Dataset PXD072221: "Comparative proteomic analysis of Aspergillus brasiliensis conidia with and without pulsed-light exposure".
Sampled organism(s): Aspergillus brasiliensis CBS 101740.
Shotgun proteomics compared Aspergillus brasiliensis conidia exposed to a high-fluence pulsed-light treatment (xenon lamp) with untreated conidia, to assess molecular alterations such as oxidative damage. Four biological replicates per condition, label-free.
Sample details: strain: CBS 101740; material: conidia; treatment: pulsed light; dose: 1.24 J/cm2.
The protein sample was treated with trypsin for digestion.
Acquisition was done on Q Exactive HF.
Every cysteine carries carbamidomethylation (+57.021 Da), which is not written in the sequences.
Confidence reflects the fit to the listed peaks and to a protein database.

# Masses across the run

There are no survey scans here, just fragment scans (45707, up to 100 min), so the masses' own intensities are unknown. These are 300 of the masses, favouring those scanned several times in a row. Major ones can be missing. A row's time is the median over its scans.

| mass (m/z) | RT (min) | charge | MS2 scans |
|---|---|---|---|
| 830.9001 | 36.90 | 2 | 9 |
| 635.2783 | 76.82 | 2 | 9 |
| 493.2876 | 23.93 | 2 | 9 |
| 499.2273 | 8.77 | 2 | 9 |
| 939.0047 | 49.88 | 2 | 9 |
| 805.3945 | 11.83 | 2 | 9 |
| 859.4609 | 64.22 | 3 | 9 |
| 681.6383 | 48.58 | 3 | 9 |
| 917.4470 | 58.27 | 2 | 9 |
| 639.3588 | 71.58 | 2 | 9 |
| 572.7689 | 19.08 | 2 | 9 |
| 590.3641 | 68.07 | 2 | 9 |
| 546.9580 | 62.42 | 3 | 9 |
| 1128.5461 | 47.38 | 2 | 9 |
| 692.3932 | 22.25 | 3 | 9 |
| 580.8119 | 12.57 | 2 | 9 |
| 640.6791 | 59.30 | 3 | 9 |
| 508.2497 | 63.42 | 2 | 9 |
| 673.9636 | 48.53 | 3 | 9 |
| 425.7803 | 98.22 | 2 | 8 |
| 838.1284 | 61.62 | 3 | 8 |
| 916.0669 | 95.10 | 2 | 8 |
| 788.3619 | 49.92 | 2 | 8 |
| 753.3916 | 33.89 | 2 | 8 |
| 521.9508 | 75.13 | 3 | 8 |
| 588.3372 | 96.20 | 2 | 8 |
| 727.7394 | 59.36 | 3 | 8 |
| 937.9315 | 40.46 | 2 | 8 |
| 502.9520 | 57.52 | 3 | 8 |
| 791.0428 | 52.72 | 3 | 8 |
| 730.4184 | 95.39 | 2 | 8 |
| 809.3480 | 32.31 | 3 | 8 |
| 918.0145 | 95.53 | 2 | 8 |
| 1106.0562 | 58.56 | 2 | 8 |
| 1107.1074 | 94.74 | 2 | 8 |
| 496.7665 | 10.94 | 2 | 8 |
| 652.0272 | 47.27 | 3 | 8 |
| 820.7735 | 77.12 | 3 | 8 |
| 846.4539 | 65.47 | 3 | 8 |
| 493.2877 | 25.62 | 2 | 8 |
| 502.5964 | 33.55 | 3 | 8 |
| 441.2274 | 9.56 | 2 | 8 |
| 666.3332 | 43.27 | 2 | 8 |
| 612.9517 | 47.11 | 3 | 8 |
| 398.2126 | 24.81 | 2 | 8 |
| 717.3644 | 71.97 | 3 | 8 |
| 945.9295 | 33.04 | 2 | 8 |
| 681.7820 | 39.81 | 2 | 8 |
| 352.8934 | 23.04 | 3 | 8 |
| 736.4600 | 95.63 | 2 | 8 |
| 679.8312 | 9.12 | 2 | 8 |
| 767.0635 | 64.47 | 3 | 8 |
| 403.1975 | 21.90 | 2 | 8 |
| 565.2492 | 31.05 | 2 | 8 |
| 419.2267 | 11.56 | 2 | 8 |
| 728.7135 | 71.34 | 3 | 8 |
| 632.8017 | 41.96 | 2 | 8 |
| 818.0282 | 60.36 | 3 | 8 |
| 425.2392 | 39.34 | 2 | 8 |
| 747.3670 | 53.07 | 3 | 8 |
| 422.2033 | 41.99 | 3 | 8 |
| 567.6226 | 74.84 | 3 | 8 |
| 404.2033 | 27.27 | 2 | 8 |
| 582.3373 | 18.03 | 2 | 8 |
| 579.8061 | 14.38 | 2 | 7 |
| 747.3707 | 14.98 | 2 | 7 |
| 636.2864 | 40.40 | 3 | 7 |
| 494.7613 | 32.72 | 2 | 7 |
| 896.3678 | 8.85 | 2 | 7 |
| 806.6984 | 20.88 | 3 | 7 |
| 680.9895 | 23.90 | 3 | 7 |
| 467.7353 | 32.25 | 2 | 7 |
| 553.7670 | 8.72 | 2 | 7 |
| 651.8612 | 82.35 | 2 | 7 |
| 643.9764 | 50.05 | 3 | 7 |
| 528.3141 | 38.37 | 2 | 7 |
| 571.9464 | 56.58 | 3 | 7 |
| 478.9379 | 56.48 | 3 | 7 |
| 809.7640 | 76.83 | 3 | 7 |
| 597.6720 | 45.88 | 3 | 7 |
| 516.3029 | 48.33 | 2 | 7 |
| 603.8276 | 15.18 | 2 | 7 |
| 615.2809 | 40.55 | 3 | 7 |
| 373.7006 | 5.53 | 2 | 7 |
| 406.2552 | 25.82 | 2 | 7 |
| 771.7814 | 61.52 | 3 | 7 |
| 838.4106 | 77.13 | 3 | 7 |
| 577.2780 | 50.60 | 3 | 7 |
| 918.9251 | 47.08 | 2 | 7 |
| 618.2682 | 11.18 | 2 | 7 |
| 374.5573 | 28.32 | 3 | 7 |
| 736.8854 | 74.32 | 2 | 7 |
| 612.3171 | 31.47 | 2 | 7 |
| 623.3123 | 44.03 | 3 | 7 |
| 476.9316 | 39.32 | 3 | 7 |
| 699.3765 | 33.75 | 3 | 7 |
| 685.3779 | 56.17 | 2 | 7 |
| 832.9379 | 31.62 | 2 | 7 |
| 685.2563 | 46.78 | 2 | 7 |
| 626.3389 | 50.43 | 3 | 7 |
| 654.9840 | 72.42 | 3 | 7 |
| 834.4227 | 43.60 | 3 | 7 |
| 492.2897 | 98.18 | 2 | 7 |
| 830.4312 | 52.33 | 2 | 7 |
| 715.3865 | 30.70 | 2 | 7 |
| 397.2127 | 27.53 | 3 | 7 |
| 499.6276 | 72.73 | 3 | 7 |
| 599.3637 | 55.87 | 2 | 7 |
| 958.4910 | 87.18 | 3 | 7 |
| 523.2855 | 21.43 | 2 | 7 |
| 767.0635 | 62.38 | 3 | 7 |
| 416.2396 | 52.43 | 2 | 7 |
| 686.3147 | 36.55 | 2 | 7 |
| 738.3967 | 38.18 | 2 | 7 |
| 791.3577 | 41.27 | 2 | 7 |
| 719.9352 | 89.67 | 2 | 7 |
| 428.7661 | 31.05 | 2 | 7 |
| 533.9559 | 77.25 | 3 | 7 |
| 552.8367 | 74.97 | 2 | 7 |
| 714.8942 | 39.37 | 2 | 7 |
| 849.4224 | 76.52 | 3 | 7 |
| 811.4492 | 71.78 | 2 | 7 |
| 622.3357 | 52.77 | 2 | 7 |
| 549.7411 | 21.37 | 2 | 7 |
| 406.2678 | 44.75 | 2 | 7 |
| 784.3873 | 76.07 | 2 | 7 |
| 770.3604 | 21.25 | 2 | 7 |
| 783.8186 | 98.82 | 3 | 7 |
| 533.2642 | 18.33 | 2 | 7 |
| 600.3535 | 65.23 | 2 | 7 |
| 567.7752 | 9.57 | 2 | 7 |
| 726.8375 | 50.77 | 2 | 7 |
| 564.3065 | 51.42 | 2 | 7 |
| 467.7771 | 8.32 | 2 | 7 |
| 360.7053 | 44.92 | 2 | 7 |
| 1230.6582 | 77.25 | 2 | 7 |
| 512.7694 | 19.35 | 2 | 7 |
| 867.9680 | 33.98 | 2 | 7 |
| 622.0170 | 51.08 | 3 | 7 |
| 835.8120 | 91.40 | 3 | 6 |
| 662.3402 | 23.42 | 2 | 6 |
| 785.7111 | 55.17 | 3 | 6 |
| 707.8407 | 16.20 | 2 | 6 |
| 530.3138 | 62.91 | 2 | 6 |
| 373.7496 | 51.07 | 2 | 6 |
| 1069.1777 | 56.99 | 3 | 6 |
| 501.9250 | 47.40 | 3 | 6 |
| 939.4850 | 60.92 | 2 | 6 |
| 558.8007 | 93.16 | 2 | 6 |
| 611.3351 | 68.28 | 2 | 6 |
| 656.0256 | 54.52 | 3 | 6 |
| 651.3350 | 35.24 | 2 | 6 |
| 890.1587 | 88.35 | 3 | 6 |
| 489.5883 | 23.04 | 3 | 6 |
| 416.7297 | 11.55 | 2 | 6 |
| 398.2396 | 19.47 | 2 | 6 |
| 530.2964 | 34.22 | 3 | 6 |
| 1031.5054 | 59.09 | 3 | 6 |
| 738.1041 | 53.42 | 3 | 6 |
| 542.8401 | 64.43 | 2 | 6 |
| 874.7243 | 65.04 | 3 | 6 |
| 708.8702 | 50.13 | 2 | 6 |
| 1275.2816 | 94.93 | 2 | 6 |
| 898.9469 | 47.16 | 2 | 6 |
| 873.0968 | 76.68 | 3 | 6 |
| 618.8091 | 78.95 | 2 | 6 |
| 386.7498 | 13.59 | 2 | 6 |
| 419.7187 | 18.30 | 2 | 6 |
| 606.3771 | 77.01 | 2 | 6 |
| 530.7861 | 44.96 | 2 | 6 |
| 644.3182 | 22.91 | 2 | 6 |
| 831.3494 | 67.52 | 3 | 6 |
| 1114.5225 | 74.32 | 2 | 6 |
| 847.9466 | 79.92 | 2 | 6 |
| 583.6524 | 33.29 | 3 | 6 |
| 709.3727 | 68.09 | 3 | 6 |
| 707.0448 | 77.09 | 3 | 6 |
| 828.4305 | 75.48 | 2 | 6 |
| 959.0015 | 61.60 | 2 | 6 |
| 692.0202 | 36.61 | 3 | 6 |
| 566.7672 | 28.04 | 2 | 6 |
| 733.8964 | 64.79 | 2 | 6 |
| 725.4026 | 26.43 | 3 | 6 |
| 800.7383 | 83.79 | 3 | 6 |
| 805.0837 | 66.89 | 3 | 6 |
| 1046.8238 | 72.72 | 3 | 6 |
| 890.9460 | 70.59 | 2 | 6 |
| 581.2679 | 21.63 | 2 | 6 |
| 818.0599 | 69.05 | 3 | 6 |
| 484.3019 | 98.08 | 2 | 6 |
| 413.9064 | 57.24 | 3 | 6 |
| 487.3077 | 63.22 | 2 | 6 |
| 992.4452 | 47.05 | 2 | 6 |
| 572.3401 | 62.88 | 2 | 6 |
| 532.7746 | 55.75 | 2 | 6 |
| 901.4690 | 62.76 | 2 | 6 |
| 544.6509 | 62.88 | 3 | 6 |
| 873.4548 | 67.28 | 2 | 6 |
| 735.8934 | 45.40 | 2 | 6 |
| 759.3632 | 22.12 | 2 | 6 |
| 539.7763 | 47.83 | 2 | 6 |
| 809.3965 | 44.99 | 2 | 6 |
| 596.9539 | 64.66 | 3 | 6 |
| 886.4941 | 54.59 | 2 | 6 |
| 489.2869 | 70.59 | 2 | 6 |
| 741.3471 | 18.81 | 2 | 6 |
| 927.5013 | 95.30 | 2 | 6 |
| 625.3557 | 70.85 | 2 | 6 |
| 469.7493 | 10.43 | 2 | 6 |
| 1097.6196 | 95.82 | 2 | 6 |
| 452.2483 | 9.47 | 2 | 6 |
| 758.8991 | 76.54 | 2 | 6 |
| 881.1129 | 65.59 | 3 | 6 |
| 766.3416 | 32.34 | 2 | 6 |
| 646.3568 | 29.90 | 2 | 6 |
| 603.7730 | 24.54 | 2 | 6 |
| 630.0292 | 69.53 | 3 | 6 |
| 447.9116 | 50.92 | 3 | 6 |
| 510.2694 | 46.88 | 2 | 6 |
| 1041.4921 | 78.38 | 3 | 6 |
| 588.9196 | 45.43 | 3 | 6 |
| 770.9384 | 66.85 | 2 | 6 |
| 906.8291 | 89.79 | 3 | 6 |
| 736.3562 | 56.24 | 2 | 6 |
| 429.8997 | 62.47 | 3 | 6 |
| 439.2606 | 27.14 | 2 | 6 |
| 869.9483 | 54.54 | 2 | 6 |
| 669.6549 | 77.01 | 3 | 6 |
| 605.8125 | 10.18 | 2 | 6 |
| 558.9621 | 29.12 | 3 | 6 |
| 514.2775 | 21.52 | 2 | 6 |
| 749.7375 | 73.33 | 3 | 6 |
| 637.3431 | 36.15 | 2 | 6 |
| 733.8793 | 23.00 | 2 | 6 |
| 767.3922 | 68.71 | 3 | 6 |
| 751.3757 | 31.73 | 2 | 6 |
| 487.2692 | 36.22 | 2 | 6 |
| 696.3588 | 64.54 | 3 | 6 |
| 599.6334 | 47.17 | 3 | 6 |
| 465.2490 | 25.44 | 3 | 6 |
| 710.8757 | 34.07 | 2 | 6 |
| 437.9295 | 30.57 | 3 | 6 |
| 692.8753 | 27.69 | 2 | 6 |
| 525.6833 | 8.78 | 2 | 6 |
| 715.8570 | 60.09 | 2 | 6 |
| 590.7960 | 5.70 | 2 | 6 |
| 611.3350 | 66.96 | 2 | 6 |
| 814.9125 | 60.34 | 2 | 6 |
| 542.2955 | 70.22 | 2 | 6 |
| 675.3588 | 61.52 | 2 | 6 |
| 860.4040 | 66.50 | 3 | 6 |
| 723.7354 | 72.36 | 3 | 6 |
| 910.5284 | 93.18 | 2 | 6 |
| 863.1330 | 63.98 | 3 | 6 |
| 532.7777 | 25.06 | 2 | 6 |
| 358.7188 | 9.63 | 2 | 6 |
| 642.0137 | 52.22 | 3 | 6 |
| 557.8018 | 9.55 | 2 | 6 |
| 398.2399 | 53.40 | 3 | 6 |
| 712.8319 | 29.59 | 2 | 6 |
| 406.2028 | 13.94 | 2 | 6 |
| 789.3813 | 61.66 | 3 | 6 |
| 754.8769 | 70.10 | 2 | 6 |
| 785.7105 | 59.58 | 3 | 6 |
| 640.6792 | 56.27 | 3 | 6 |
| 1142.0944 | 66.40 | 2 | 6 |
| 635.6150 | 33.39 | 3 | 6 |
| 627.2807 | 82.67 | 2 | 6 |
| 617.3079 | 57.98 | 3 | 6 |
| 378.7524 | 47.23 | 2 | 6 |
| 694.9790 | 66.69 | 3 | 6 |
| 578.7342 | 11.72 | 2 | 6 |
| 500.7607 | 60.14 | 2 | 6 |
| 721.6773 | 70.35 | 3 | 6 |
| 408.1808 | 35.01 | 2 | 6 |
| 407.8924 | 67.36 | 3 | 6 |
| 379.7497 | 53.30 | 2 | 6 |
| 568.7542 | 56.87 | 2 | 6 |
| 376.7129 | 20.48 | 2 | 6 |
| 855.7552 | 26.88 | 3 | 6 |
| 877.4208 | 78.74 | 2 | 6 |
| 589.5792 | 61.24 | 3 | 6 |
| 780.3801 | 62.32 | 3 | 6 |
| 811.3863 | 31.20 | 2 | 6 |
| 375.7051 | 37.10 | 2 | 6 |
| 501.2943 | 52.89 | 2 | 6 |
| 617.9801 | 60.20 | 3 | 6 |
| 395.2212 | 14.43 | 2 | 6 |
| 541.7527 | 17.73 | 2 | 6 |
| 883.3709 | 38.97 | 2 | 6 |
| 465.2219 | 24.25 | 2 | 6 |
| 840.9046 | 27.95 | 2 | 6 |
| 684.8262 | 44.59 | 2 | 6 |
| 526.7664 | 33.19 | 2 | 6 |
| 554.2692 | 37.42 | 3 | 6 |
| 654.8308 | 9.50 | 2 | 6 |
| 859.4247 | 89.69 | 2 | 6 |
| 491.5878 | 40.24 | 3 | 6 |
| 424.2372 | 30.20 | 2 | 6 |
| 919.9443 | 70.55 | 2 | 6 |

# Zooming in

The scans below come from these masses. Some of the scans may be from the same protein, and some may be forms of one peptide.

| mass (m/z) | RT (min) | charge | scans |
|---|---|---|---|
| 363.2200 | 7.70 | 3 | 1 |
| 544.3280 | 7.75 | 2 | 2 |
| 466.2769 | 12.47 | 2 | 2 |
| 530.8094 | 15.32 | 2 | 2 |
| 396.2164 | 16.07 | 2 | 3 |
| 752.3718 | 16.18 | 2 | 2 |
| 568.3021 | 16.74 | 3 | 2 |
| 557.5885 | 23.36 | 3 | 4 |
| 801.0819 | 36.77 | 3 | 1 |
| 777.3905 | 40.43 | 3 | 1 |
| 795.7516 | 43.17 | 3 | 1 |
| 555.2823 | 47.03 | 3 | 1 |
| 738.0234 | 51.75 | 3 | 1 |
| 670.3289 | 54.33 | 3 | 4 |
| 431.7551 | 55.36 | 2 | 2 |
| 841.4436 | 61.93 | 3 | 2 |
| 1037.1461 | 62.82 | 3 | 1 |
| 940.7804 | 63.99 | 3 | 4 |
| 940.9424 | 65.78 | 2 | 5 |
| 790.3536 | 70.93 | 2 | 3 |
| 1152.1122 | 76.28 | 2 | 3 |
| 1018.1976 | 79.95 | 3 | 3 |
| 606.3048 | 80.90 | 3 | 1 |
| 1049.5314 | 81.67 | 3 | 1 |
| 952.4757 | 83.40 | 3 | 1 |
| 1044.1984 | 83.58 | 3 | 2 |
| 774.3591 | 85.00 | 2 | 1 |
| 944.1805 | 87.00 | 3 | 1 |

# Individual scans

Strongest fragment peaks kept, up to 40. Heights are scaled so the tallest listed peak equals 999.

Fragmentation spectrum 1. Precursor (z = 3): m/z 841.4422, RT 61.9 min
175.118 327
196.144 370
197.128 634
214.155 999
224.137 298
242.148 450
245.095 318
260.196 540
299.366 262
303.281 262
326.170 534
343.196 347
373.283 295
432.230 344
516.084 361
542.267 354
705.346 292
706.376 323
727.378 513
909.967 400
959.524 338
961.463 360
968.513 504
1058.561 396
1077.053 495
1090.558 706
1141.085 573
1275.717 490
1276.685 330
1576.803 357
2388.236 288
Shortlist:
  QITPM[Oxidation]GGFVHYGEVKNDFILLK (prob. 0.90)
Annotated peaks: a2 at 214.155 | y19²⁺ at 1090.558 | y20²⁺ at 1141.085 | y2 at 260.196 | b3-NH3 at 326.170 | y19³⁺ at 727.378 | y17²⁺ at 968.513 | y11 at 1275.717 | b2 at 242.148 | y19-CH4SO²⁺ at 1058.561 | b3 at 343.196 | y17-H2O²⁺ at 959.524 | internal-PM[Oxidation] at 245.095 | b2-H2O at 224.137 | y3 at 373.283

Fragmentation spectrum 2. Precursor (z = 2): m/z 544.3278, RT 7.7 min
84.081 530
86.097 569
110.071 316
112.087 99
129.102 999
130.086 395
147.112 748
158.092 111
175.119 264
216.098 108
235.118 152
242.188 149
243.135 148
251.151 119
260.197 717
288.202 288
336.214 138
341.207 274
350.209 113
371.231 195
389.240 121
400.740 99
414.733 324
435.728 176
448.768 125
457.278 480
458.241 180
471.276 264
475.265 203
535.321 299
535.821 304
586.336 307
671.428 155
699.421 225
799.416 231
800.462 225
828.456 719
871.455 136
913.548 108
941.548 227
Shortlist:
  RATEKIELK (prob. 0.98)
Annotated peaks: y1-H2O at 129.102 | y1 at 147.112 | b7 at 828.456 | y2 at 260.197 | immonium L/I at 86.097 | immonium K-NH3 at 84.081 | y8-H2O²⁺ at 457.278 | y1-NH3 at 130.086 | b7²⁺ at 414.733 | b5 at 586.336 | parent-NH3²⁺ at 535.821 | parent-H2O²⁺ at 535.321 | b6-H2O²⁺ at 341.207 | b8²⁺ at 471.276 | b8 at 941.548 | a7 at 800.462 | b6 at 699.421 | y3-H2O at 371.231 | b4 at 458.241 | y2-H2O at 242.188 | internal-IE at 243.135 | y3 at 389.240 | b6²⁺ at 350.209 | y8-H2O at 913.548 | immonium R-NH3 at 112.087

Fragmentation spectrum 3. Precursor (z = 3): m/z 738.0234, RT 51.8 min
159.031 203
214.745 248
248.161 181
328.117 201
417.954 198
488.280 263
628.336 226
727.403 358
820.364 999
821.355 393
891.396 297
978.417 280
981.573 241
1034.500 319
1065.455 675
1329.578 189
Shortlist:
  KANISNVCFLSSAGCDLAER (prob. 0.90)
Annotated peaks: y7 at 820.364 | y10 at 1065.455 | b7 at 727.403 | b9 at 1034.500 | y8 at 891.396 | y9 at 978.417 | y4 at 488.280 | b6 at 628.336

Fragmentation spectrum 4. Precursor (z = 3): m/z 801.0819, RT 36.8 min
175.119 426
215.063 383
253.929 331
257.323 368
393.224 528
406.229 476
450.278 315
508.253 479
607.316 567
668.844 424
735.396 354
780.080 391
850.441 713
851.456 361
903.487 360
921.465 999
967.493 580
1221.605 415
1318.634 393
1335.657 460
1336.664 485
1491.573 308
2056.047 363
Shortlist:
  KAHLM[Oxidation]EIQVNGGSVADKVDFAR (prob. 0.90)
Annotated peaks: y8 at 921.465 | y7 at 850.441 | b8 at 967.493 | y5 at 607.316 | y3 at 393.224 | y13 iso1 at 1336.664 | y4 at 508.253 | y13 at 1335.657 | y1 at 175.119 | y12 at 1221.605 | y13-NH3 at 1318.634 | y6 at 735.396 | b4 at 450.278

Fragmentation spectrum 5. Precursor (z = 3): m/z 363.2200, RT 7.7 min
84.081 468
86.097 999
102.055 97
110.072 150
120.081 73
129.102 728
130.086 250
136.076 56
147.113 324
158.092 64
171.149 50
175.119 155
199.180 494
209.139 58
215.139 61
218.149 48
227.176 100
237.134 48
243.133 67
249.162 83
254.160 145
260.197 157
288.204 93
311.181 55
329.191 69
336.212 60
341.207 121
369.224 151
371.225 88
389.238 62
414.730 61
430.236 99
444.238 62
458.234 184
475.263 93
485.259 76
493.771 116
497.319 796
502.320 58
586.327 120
Same neutral mass as scan 2, in a different charge state and at about the same time. Shared peaks include that scan's b4, b5, b7²⁺, y1, y2 and y3.
Shortlist:
  RATEKIELK (prob. 0.99)
Annotated peaks: immonium L/I at 86.097 | y1-H2O at 129.102 | immonium K-NH3 at 84.081 | y1 at 147.113 | y1-NH3 at 130.086 | b4 at 458.234 | y2 at 260.197 | b6-H2O²⁺ at 341.207 | b5 at 586.327 | a4 at 430.236 | immonium E at 102.055 | y3-H2O at 371.225 | b3 at 329.191 | y3 at 389.238 | b7²⁺ at 414.730 | y4 at 502.320 | b3-H2O at 311.181

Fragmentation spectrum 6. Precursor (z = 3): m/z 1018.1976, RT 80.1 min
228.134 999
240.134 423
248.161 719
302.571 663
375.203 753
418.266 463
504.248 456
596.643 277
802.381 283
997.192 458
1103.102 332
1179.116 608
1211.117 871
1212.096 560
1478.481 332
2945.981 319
Shortlist:
  NLFEKPIEIDSIFEKDEM[Oxidation]IDVIAVTK (prob. 0.90)
Annotated peaks: b2 at 228.134 | y21²⁺ at 1211.117 | b3 at 375.203 | y2 at 248.161 | b20²⁺ at 1212.096 | y4 at 418.266 | b4 at 504.248

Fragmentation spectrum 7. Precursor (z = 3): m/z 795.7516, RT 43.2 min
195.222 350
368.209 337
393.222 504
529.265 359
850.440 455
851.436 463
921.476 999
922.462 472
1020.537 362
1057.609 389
Relative to scan 4, this peptide measures about 15.99 Da lighter. Shared peaks include scan 4's y3, y7 and y8.
Shortlist:
  KAHLMEIQVNGGSVADKVDFAR (prob. 0.60)
Annotated peaks: y8 at 921.476 | y3 at 393.222 | y7 at 850.440 | y9 at 1020.537 | y6²⁺ at 368.209

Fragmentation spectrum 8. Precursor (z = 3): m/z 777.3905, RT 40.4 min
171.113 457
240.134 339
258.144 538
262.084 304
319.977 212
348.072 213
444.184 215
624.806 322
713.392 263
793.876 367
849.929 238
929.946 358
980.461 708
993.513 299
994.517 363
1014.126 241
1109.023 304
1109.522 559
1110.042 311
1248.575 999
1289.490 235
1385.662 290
Shortlist:
  IGSLTCLSIHPNADSCKELSK (prob. 0.90)
Annotated peaks: y11 at 1248.575 | y17²⁺ at 980.461 | y20²⁺ iso1 at 1109.522 | b3 at 258.144 | b2 at 171.113 | y16²⁺ at 929.946 | b3-H2O at 240.134 | y11²⁺ at 624.806 | internal-TC at 262.084 | y20²⁺ at 1109.023 | y12 at 1385.662 | y15²⁺ at 849.929

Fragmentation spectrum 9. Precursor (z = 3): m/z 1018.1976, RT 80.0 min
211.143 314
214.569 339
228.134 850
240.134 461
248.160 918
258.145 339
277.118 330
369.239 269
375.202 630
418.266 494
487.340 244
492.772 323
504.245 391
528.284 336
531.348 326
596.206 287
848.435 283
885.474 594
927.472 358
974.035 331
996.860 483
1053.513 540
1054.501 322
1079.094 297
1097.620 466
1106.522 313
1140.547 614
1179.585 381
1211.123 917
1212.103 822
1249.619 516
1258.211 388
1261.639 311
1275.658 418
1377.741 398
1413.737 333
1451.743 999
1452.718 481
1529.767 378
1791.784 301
Same precursor as scan 6 and at about the same time. The peaks in common include scan 6's b2, b3, b4, b20²⁺, y2, y4 and y21²⁺.
Shortlist:
  NLFEKPIEIDSIFEKDEM[Oxidation]IDVIAVTK (prob. 0.90)
Annotated peaks: y2 at 248.160 | y21²⁺ at 1211.123 | b2 at 228.134 | b20²⁺ at 1212.103 | b3 at 375.202 | y11 at 1249.619 | y4 at 418.266 | parent-CH4SO³⁺ at 996.860 | internal-EK-H2O at 240.134 | y12 at 1377.741 | b4 at 504.245 | b13-NH3 at 1529.767 | y16²⁺ at 927.472 | internal-EK at 258.145 | internal-FE at 277.118 | y5 at 531.348 | internal-PI at 211.143 | b21²⁺ at 1261.639

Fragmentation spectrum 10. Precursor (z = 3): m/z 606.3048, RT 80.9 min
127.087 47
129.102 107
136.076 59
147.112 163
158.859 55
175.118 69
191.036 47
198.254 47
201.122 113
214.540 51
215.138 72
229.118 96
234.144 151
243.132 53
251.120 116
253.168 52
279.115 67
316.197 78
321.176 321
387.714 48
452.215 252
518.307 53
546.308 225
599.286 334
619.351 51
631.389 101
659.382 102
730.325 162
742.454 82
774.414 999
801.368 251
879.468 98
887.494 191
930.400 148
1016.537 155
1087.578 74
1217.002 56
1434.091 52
Shortlist:
  LREFIDLEAMFMSSK (prob. 0.99)
Annotated peaks: b6 at 774.414 | y5 at 599.286 | y3 at 321.176 | y4 at 452.215 | y7 at 801.368 | b4 at 546.308 | b7 at 887.494 | y1 at 147.112 | y6 at 730.325 | b8 at 1016.537 | y2 at 234.144 | y8 at 930.400 | internal-MF-CO at 251.120 | internal-ID-CO at 201.122 | y1-H2O at 129.102 | b5 at 659.382 | a5 at 631.389 | internal-ID at 229.118 | b9 at 1087.578 | internal-LE-CO at 215.138 | internal-MF at 279.115 | a4 at 518.307 | internal-LE at 243.132 | b2-NH3 at 253.168 | b6²⁺ at 387.714 | b2-NH3²⁺ at 127.087

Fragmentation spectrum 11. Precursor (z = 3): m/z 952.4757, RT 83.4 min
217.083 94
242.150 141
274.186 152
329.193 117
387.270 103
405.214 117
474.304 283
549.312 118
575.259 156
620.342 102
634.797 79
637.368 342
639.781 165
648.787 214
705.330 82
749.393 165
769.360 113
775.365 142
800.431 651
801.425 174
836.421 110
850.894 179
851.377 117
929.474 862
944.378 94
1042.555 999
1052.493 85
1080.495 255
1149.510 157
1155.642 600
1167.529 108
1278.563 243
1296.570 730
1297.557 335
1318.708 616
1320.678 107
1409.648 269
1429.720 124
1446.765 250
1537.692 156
Shortlist:
  VLHAQAESDESEIQYLLEYYSLVR (prob. 0.99)
Annotated peaks: y8 at 1042.555 | y7 at 929.474 | b12 at 1296.570 | y6 at 800.431 | y10 at 1318.708 | y9 at 1155.642 | y5 at 637.368 | y4 at 474.304 | b13 at 1409.648 | b10 at 1080.495 | y11 at 1446.765 | b12-H2O at 1278.563 | b12²⁺ at 648.787 | b15²⁺ at 850.894 | b12-H2O²⁺ at 639.781 | b7 at 749.393 | b11-H2O at 1149.510 | b14 at 1537.692 | b11-H2O²⁺ at 575.259 | y2 at 274.186 | internal-IQ at 242.150 | y11-NH3 at 1429.720 | b5 at 549.312 | internal-IQY at 405.214 | b14²⁺ at 769.360 | b8 at 836.421 | b11 at 1167.529 | y3 at 387.270 | b6 at 620.342 | internal-ES at 217.083 | a10 at 1052.493 | b13²⁺ at 705.330

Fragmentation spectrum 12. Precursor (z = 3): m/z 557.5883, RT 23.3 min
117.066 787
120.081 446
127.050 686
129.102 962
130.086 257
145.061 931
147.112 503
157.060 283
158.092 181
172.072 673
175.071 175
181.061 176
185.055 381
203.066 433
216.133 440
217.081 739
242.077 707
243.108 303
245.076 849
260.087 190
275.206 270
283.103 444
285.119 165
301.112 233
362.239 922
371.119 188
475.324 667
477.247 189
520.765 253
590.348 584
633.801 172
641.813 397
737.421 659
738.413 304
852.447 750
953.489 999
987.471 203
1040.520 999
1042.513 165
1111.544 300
Shortlist:
  GSDEGNASTDFDISKK (prob. 0.99)
Annotated peaks: y9 at 1040.520 | y8 at 953.489 | y1-H2O at 129.102 | b2 at 145.061 | y3 at 362.239 | internal-DE at 245.076 | a2 at 117.066 | y7 at 852.447 | internal-TD at 217.081 | b3-H2O at 242.077 | b2-H2O at 127.050 | internal-GN at 172.072 | y4 at 475.324 | y6 at 737.421 | y5 at 590.348 | y1 at 147.112 | immonium F at 120.081 | internal-EGN-H2O at 283.103 | internal-SK at 216.133 | internal-SD at 203.066 | y12²⁺ at 641.813 | internal-SD-H2O at 185.055 | internal-GNA at 243.108 | y10 at 1111.544 | y2 at 275.206 | y1-NH3 at 130.086 | y9²⁺ at 520.765 | internal-EGN at 301.112 | b3 at 260.087 | y8²⁺ at 477.247 | b4-H2O at 371.119 | internal-SD-CO at 175.071

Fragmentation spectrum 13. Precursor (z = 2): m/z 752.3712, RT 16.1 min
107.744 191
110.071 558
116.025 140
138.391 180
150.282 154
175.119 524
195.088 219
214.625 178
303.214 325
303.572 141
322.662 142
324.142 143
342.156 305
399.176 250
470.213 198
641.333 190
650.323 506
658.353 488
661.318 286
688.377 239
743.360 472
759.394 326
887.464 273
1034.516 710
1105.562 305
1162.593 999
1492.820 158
Shortlist:
  FGHGAFQTPEEKR (prob. 0.99)
Annotated peaks: y10 at 1162.593 | y8 at 1034.516 | immonium H at 110.071 | y1 at 175.119 | y11²⁺ at 650.323 | y5 at 658.353 | parent-H2O²⁺ at 743.360 | y6 at 759.394 | y2 at 303.214 | b3 at 342.156 | y9 at 1105.562 | y7 at 887.464 | b4 at 399.176 | internal-GH at 195.088 | b5 at 470.213 | y5-NH3 at 641.333 | b3-H2O at 324.142

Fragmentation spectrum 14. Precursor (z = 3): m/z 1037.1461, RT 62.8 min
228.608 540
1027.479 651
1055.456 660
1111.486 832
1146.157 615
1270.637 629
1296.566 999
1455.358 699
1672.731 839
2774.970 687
Shortlist:
  GEDKPSNEPTPGLLGTM[Oxidation]AGGAADCQYWLR picked at isotope +2 (prob. 0.55)
Annotated peaks: y11 at 1296.566 | y15 at 1672.731 | y8 at 1111.486 | b10 at 1055.456

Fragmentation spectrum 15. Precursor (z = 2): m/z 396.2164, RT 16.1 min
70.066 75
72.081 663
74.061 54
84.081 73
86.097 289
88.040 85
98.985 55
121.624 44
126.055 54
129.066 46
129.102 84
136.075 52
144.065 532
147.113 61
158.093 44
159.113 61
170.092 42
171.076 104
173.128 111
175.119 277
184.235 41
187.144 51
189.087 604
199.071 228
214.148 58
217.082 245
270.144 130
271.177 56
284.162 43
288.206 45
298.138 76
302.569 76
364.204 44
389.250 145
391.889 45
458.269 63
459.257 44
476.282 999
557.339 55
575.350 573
Shortlist:
  DTVSTLR (prob. 0.95)
Annotated peaks: y4 at 476.282 | immonium V at 72.081 | a2 at 189.087 | y5 at 575.350 | immonium L/I at 86.097 | y1 at 175.119 | b2 at 217.082 | b2-H2O at 199.071 | y3 at 389.250 | a1 at 88.040 | b3-H2O at 298.138 | y4-H2O at 458.269 | y2-NH3 at 271.177 | y5-H2O at 557.339 | immonium T at 74.061 | y2 at 288.206 | y1-NH3 at 158.093 | y4-NH3 at 459.257

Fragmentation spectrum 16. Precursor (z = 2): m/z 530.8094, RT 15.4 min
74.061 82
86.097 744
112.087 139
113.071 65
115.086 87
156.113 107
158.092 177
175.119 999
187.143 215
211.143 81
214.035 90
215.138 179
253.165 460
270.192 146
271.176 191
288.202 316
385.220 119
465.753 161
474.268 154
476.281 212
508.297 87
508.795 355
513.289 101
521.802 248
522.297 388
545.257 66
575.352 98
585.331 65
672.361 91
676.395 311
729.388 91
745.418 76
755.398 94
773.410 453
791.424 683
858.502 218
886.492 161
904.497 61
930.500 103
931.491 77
Compared with scan 15, the neutral mass is about 269.19 Da heavier. Recurring here: that scan's y1, y2, y4 and y5.
Shortlist:
  LRDTVSTLR (prob. 0.99)
Annotated peaks: y1 at 175.119 | immonium L/I at 86.097 | y7 at 791.424 | b2-NH3 at 253.165 | b7 at 773.410 | parent-NH3²⁺ at 522.297 | y2 at 288.202 | y6 at 676.395 | parent-H2O²⁺ at 521.802 | a8 at 858.502 | internal-TL-CO at 187.143 | y4 at 476.281 | y2-NH3 at 271.176 | internal-TL at 215.138 | y1-NH3 at 158.092 | b8 at 886.492 | y8-NH3²⁺ at 465.753 | y8²⁺ at 474.268 | b2 at 270.192 | immonium R-NH3 at 112.087 | b3 at 385.220 | y8-NH3 at 930.500 | y5 at 575.352 | b7-H2O at 755.398 | b6 at 672.361 | immonium T at 74.061 | a7 at 745.418 | b5 at 585.331

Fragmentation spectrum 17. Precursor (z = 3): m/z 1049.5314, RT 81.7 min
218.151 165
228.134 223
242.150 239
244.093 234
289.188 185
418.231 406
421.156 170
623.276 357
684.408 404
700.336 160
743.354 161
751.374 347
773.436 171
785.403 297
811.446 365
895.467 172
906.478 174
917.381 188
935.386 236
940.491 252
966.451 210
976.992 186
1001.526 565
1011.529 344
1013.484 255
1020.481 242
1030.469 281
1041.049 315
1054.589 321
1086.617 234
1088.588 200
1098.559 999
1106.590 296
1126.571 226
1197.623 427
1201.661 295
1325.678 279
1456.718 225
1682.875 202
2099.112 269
Shortlist:
  GIGADTM[Oxidation]CLIPPANQDKFDITVELIEAAK (prob. 0.90)
Annotated peaks: y18²⁺ at 1001.526 | y4 at 418.231 | internal-PPANQD at 623.276 | y19-H2O²⁺ at 1041.049 | y20²⁺ at 1106.590 | y11 at 1201.661 | b10-H2O at 1030.469 | y19 at 2099.112 | internal-IGA at 242.150 | b9 at 935.386 | internal-GAD at 244.093 | b27-NH3²⁺ at 1456.718 | b3 at 228.134 | b9-H2O at 917.381 | y3 at 289.188 | y7 at 773.436 | internal-M[Oxidation]CL at 421.156 | y2 at 218.151

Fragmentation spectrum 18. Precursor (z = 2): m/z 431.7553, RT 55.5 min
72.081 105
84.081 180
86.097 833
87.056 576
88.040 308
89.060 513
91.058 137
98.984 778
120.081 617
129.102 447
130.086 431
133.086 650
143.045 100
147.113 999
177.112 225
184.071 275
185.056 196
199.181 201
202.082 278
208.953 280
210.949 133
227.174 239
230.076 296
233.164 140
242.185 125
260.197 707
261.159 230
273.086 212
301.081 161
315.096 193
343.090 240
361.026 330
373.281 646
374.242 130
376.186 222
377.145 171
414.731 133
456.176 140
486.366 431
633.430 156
Shortlist:
  NDFILLK (prob. 0.98)
Annotated peaks: y1 at 147.113 | immonium L/I at 86.097 | y2 at 260.197 | y3 at 373.281 | immonium F at 120.081 | a1 at 87.056 | y1-H2O at 129.102 | y1-NH3 at 130.086 | y4 at 486.366 | immonium D at 88.040 | b2 at 230.076 | a2 at 202.082 | internal-IL at 227.174 | internal-FI at 261.159 | internal-DFI at 376.186 | internal-IL-CO at 199.181 | immonium K-NH3 at 84.081 | b3 at 377.145 | y5 at 633.430 | internal-FI-CO at 233.164 | internal-FIL at 374.242 | y2-H2O at 242.185

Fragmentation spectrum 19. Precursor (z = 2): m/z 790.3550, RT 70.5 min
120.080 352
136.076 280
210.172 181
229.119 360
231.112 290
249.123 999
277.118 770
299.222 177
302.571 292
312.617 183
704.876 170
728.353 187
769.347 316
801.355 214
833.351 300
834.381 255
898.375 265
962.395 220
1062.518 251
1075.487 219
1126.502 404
Shortlist:
  EFIDLEAM[Oxidation]FM[Oxidation]SSK (prob. 0.90)
Annotated peaks: a2 at 249.123 | b2 at 277.118 | y10-CH4SO at 1126.502 | internal-ID at 229.119 | immonium F at 120.080 | y7 at 833.351 | y8 at 962.395 | y9 at 1075.487

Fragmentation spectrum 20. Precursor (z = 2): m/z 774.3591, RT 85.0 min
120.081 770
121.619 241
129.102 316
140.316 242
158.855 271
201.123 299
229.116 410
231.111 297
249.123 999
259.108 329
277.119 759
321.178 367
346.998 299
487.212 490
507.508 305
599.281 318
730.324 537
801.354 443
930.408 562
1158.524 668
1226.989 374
Relative to scan 19, this peptide measures about 31.99 Da lighter. Shared peaks include that scan's b2. Moved by the same mass: that scan's y7 to 801.354, y8 to 930.408.
Shortlist:
  EFIDLEAMFMSSK (prob. 0.99)
Annotated peaks: a2 at 249.123 | immonium F at 120.081 | b2 at 277.119 | y10 at 1158.524 | y8 at 930.408 | y6 at 730.324 | b4-H2O at 487.212 | y7 at 801.354 | internal-ID at 229.116 | y3 at 321.178 | b2-H2O at 259.108 | y5 at 599.281 | y1-H2O at 129.102 | internal-ID-CO at 201.123

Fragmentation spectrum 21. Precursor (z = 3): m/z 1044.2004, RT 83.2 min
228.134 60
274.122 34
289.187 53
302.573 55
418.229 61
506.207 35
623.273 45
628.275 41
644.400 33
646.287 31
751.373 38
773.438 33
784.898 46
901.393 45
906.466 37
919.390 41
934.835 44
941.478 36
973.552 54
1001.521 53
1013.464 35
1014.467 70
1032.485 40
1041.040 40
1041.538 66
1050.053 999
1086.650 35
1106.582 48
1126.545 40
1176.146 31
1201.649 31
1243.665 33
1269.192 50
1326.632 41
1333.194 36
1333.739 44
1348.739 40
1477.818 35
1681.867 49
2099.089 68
Compared with scan 17, the neutral mass is about 15.99 Da lighter. Recurring here: scan 17's b3, y3, y4, y7, y11, y18²⁺, y19 and y20²⁺. Shifted by that mass: scan 17's b9 to 919.390.
Shortlist:
  GIGADTMCLIPPANQDKFDITVELIEAAK (prob. 0.90)
Annotated peaks: y19²⁺ at 1050.053 | b10-H2O at 1014.467 | y19 at 2099.089 | y19-NH3²⁺ at 1041.538 | y4 at 418.229 | b3 at 228.134 | y9 at 973.552 | y18²⁺ at 1001.521 | y3 at 289.187 | y20²⁺ at 1106.582 | internal-PPANQD at 623.273 | b9-H2O at 901.393 | b7-H2O at 628.275 | b9 at 919.390 | b10 at 1032.485 | y19-H2O²⁺ at 1041.040 | y12 at 1348.739 | internal-TMCL at 506.207 | y10 at 1086.650 | internal-CL at 274.122 | y6 at 644.400 | y7 at 773.438 | y11 at 1201.649 | b7 at 646.287

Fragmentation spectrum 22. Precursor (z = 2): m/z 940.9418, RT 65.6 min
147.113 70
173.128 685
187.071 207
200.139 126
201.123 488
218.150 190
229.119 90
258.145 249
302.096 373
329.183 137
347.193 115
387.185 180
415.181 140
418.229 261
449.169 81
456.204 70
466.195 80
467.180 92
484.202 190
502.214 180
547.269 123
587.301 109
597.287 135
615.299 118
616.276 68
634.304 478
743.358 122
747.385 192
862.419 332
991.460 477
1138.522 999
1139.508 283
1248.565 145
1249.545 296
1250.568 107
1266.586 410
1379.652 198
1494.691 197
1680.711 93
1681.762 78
Shortlist:
  SLGEDLQFEDISEAEAK (prob. 0.99)
Annotated peaks: y10 at 1138.522 | a2 at 173.128 | b2 at 201.123 | y6 at 634.304 | y9 at 991.460 | y11 at 1266.586 | internal-GED at 302.096 | y8 at 862.419 | y11-NH3 at 1249.545 | y4 at 418.229 | b3 at 258.145 | internal-GE at 187.071 | y12 at 1379.652 | y13 at 1494.691 | y7 at 747.385 | b5-H2O at 484.202 | y2 at 218.150 | b5 at 502.214 | b4 at 387.185 | y11-H2O at 1248.565 | internal-LGED at 415.181 | y3-H2O at 329.183 | b6-H2O at 597.287 | y2-H2O at 200.139 | y5 at 547.269 | b7 at 743.358 | b6 at 615.299 | y3 at 347.193 | a6 at 587.301 | internal-DL at 229.119 | y1 at 147.113

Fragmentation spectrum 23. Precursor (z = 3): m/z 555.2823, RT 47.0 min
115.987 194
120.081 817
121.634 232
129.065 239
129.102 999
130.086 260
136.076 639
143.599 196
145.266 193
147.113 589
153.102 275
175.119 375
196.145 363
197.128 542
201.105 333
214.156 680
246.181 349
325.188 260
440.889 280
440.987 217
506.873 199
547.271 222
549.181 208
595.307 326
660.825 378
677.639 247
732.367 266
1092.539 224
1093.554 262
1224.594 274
Shortlist:
  QITPMGGFVHYGEVK picked at isotope +1 (prob. 0.90)
Annotated peaks: y1-H2O at 129.102 | immonium F at 120.081 | a2 at 214.156 | immonium Y at 136.076 | y1 at 147.113 | y12²⁺ at 660.825 | y2 at 246.181 | y5 at 595.307 | y6 at 732.367 | b3-H2O at 325.188 | y1-NH3 at 130.086 | y10 at 1092.539

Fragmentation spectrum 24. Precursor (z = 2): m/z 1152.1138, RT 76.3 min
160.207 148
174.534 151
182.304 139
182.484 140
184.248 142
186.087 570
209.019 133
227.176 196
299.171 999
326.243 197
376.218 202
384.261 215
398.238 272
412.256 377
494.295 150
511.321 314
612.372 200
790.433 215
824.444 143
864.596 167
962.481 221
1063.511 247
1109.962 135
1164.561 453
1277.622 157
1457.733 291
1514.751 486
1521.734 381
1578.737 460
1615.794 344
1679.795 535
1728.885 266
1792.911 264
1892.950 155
Shortlist:
  GQLIVLTGPM[Oxidation]LTTGDELATAASK (prob. 0.99)
Annotated peaks: b3 at 299.171 | b2 at 186.087 | y17 at 1679.795 | y16 at 1578.737 | y12 at 1164.561 | y15 at 1521.734 | b4 at 412.256 | b5 at 511.321 | y18-CH4SO at 1728.885 | y18 at 1792.911 | y11 at 1063.511 | y10 at 962.481 | y8 at 790.433 | a4 at 384.261 | y4 at 376.218 | internal-LIV at 326.243 | internal-LI at 227.176 | b5-NH3 at 494.295

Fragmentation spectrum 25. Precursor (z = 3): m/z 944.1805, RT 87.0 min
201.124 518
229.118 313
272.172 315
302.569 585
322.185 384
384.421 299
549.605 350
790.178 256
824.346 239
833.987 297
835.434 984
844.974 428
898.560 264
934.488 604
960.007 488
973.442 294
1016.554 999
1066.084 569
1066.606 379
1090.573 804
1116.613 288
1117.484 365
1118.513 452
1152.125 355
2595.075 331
Shortlist:
  EVVEAATVIETPPLVAVGVVGYIETPR and a sodium ion in place of a proton (+21.982 Da), position not fixed by the fragments (prob. 0.40)
Annotated peaks: y19²⁺ at 1016.554 | y7 at 835.434 | y10 at 1090.573 | y8 at 934.488 | y20²⁺ at 1066.084 | a2 at 201.124 | y18²⁺ at 960.007 | y22²⁺ at 1152.125 | y2 at 272.172 | b2 at 229.118 | y16²⁺ at 833.987 | y21²⁺ at 1116.613

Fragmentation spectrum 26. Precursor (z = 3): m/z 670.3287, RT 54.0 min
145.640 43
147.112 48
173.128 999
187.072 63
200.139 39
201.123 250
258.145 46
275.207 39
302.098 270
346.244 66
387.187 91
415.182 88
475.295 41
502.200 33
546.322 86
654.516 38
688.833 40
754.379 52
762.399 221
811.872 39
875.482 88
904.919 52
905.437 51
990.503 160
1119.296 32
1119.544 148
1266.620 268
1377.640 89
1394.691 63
Against scan 22, the neutral mass is about 128.10 Da heavier. The peaks in common include that scan's b2, b3, b4 and y1. Moved by the same mass: that scan's y2 to 346.244 (y3 here), y3 to 475.295 (y4 here), y4 to 546.322 (y5 here), y6 to 762.399 (y7 here), y7 to 875.482 (y8 here).
Shortlist:
  SLGEDLQFEDISEAEAKK (prob. 0.99)
Annotated peaks: a2 at 173.128 | internal-GED at 302.098 | y11 at 1266.620 | b2 at 201.123 | y7 at 762.399 | y9 at 990.503 | y10 at 1119.544 | b4 at 387.187 | y12-NH3 at 1377.640 | internal-LGED at 415.182 | y8 at 875.482 | y5 at 546.322 | y3 at 346.244 | y12 at 1394.691 | internal-GE at 187.072 | y16²⁺ at 904.919 | y13²⁺ at 754.379 | y1 at 147.112 | b3 at 258.145 | y4 at 475.295 | y12-H2O²⁺ at 688.833 | y2 at 275.207 | internal-AK at 200.139

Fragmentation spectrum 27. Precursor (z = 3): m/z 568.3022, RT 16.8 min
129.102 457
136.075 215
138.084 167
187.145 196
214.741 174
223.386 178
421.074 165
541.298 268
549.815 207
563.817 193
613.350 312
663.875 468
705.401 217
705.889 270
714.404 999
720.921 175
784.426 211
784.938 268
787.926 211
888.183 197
Shortlist:
  AGM[Oxidation]TTVVRDLDRPGAK (prob. 0.90)
Annotated peaks: y13²⁺ at 714.404 | y12²⁺ at 663.875 | y1-H2O at 129.102 | y11²⁺ at 613.350 | y13-NH3²⁺ at 705.889 | y13-H2O²⁺ at 705.401 | y10²⁺ at 563.817

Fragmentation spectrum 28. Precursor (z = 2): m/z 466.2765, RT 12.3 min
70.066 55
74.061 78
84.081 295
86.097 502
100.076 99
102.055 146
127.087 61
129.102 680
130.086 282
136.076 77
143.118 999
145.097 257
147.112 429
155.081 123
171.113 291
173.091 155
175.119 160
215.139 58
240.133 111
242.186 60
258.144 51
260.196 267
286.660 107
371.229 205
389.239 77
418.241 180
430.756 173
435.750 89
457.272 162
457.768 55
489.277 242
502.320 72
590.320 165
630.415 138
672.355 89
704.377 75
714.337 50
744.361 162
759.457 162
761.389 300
Against scan 5, the neutral mass is about 156.10 Da lighter. The peaks in common include scan 5's y1, y2, y3 and y4. Shifted by that mass: scan 5's b3 to 173.091 (b2 here).
Shortlist:
  ATEKIELK (prob. 0.99)
Annotated peaks: y1-H2O at 129.102 | immonium L/I at 86.097 | y1 at 147.112 | immonium K-NH3 at 84.081 | y1-NH3 at 130.086 | y2 at 260.196 | a2 at 145.097 | y3-H2O at 371.229 | y7²⁺ at 430.756 | parent-H2O²⁺ at 457.272 | y6 at 759.457 | b2 at 173.091 | immonium E at 102.055 | y5 at 630.415 | b2-H2O at 155.081 | internal-EK-H2O at 240.133 | b6 at 672.355 | immonium T at 74.061 | y3 at 389.239 | y4 at 502.320 | y2-H2O at 242.186 | internal-EK at 258.144
Another precursor seems to contribute: GLGNTASGVR (2+, m/z 466.25): b2 at 171.113 | y1 at 175.119 | y4 at 418.241 | y5 at 489.277 | y6 at 590.320 | y8 at 761.389

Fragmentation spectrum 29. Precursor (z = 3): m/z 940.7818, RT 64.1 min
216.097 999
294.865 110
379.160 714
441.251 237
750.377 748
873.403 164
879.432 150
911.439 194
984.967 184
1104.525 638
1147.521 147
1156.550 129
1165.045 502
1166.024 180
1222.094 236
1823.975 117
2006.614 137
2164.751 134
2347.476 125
Shortlist:
  TNYISTTAFHDITGGHPQEPPDFFK (prob. 0.90)
Annotated peaks: b2 at 216.097 | y6 at 750.377 | b3 at 379.160 | y9 at 1104.525 | y21²⁺ at 1165.045 | y3 at 441.251 | y16²⁺ at 911.439 | y17²⁺ at 984.967 | y7 at 879.432 | y21-NH3²⁺ at 1156.550

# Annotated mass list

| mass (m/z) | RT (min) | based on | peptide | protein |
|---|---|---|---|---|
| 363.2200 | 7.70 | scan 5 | RATEKIELK | Large ribosomal subunit protein uL3 (A0A1L9UXM0) |
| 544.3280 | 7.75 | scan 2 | RATEKIELK | Large ribosomal subunit protein uL3 (A0A1L9UXM0) |
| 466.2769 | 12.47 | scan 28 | ATEKIELK | Large ribosomal subunit protein uL3 (A0A1L9UXM0) |
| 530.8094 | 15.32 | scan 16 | LRDTVSTLR | NmrA-like domain-containing protein (A0A1L9UF33) |
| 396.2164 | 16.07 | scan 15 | DTVSTLR | NmrA-like domain-containing protein (A0A1L9UF33) |
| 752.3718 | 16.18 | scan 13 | FGHGAFQTPEEKR | Large ribosomal subunit protein uL3 (A0A1L9UXM0) |
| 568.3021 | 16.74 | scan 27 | AGM[Oxidation]TTVVRDLDRPGAK | Large ribosomal subunit protein uL3 (A0A1L9UXM0) |
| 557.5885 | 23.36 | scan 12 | GSDEGNASTDFDISKK | Large ribosomal subunit protein uL3 (A0A1L9UXM0) |
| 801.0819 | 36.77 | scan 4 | KAHLM[Oxidation]EIQVNGGSVADKVDFAR | Large ribosomal subunit protein uL3 (A0A1L9UXM0) |
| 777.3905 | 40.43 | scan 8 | IGSLTCLSIHPNADSCKELSK | NmrA-like domain-containing protein (A0A1L9UF33) |
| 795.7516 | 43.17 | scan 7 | KAHLMEIQVNGGSVADKVDFAR (uncertain) | Large ribosomal subunit protein uL3 (A0A1L9UXM0), if the peptide is right |
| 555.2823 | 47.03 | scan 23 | QITPMGGFVHYGEVK picked at isotope +1 | Large ribosomal subunit protein uL3 (A0A1L9UXM0) |
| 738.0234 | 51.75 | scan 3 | KANISNVCFLSSAGCDLAER | NmrA-like domain-containing protein (A0A1L9UF33) |
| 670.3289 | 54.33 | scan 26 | SLGEDLQFEDISEAEAKK | NmrA-like domain-containing protein (A0A1L9UF33) |
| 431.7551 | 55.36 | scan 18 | NDFILLK | Large ribosomal subunit protein uL3 (A0A1L9UXM0) |
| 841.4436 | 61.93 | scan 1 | QITPM[Oxidation]GGFVHYGEVKNDFILLK | Large ribosomal subunit protein uL3 (A0A1L9UXM0) |
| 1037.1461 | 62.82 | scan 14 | GEDKPSNEPTPGLLGTM[Oxidation]AGGAADCQYWLR picked at isotope +2 (uncertain) | proteasome endopeptidase complex (A0A1L9V1B4), if the peptide is right |
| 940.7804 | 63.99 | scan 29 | TNYISTTAFHDITGGHPQEPPDFFK | NmrA-like domain-containing protein (A0A1L9UF33) |
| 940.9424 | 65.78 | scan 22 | SLGEDLQFEDISEAEAK | NmrA-like domain-containing protein (A0A1L9UF33) |
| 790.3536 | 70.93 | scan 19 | EFIDLEAM[Oxidation]FM[Oxidation]SSK | NmrA-like domain-containing protein (A0A1L9UF33) |
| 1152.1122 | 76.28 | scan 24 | GQLIVLTGPM[Oxidation]LTTGDELATAASK | NmrA-like domain-containing protein (A0A1L9UF33) |
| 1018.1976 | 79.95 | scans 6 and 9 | NLFEKPIEIDSIFEKDEM[Oxidation]IDVIAVTK | Large ribosomal subunit protein uL3 (A0A1L9UXM0) |
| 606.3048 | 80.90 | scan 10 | LREFIDLEAMFMSSK | NmrA-like domain-containing protein (A0A1L9UF33) |
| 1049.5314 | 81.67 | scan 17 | GIGADTM[Oxidation]CLIPPANQDKFDITVELIEAAK | NmrA-like domain-containing protein (A0A1L9UF33) |
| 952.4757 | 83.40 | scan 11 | VLHAQAESDESEIQYLLEYYSLVR | NmrA-like domain-containing protein (A0A1L9UF33) |
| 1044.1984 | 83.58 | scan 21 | GIGADTMCLIPPANQDKFDITVELIEAAK | NmrA-like domain-containing protein (A0A1L9UF33) |
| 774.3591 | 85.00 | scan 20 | EFIDLEAMFMSSK | NmrA-like domain-containing protein (A0A1L9UF33) |
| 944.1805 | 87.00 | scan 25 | EVVEAATVIETPPLVAVGVVGYIETPR with a sodium ion in place of a proton (+21.982 Da) (unlocalised) (only a guess) | Large ribosomal subunit protein uL3 (A0A1L9UXM0), if the peptide is right |

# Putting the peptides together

- Scans 1, 2, 4, 5, 6, 9, 12, 13, 18, 23, 27 and 28: 10 peptides of Large ribosomal subunit protein uL3 (ASPBRDRAFT_192519, A0A1L9UXM0). These scans cover residues 76-91, 201-248, 314-351, 375-383 and 391-403 of its 417 residues. Scans 7 and 25 may belong here too.
- Scans 3, 8, 10, 11, 15, 16, 17, 19, 20, 21, 22, 24, 26 and 29: 12 peptides of NmrA-like domain-containing protein (ASPBRDRAFT_208055, A0A1L9UF33). These scans cover residues 32-52, 65-122, 128-142, 218-282 and 286-310 of its 327 residues.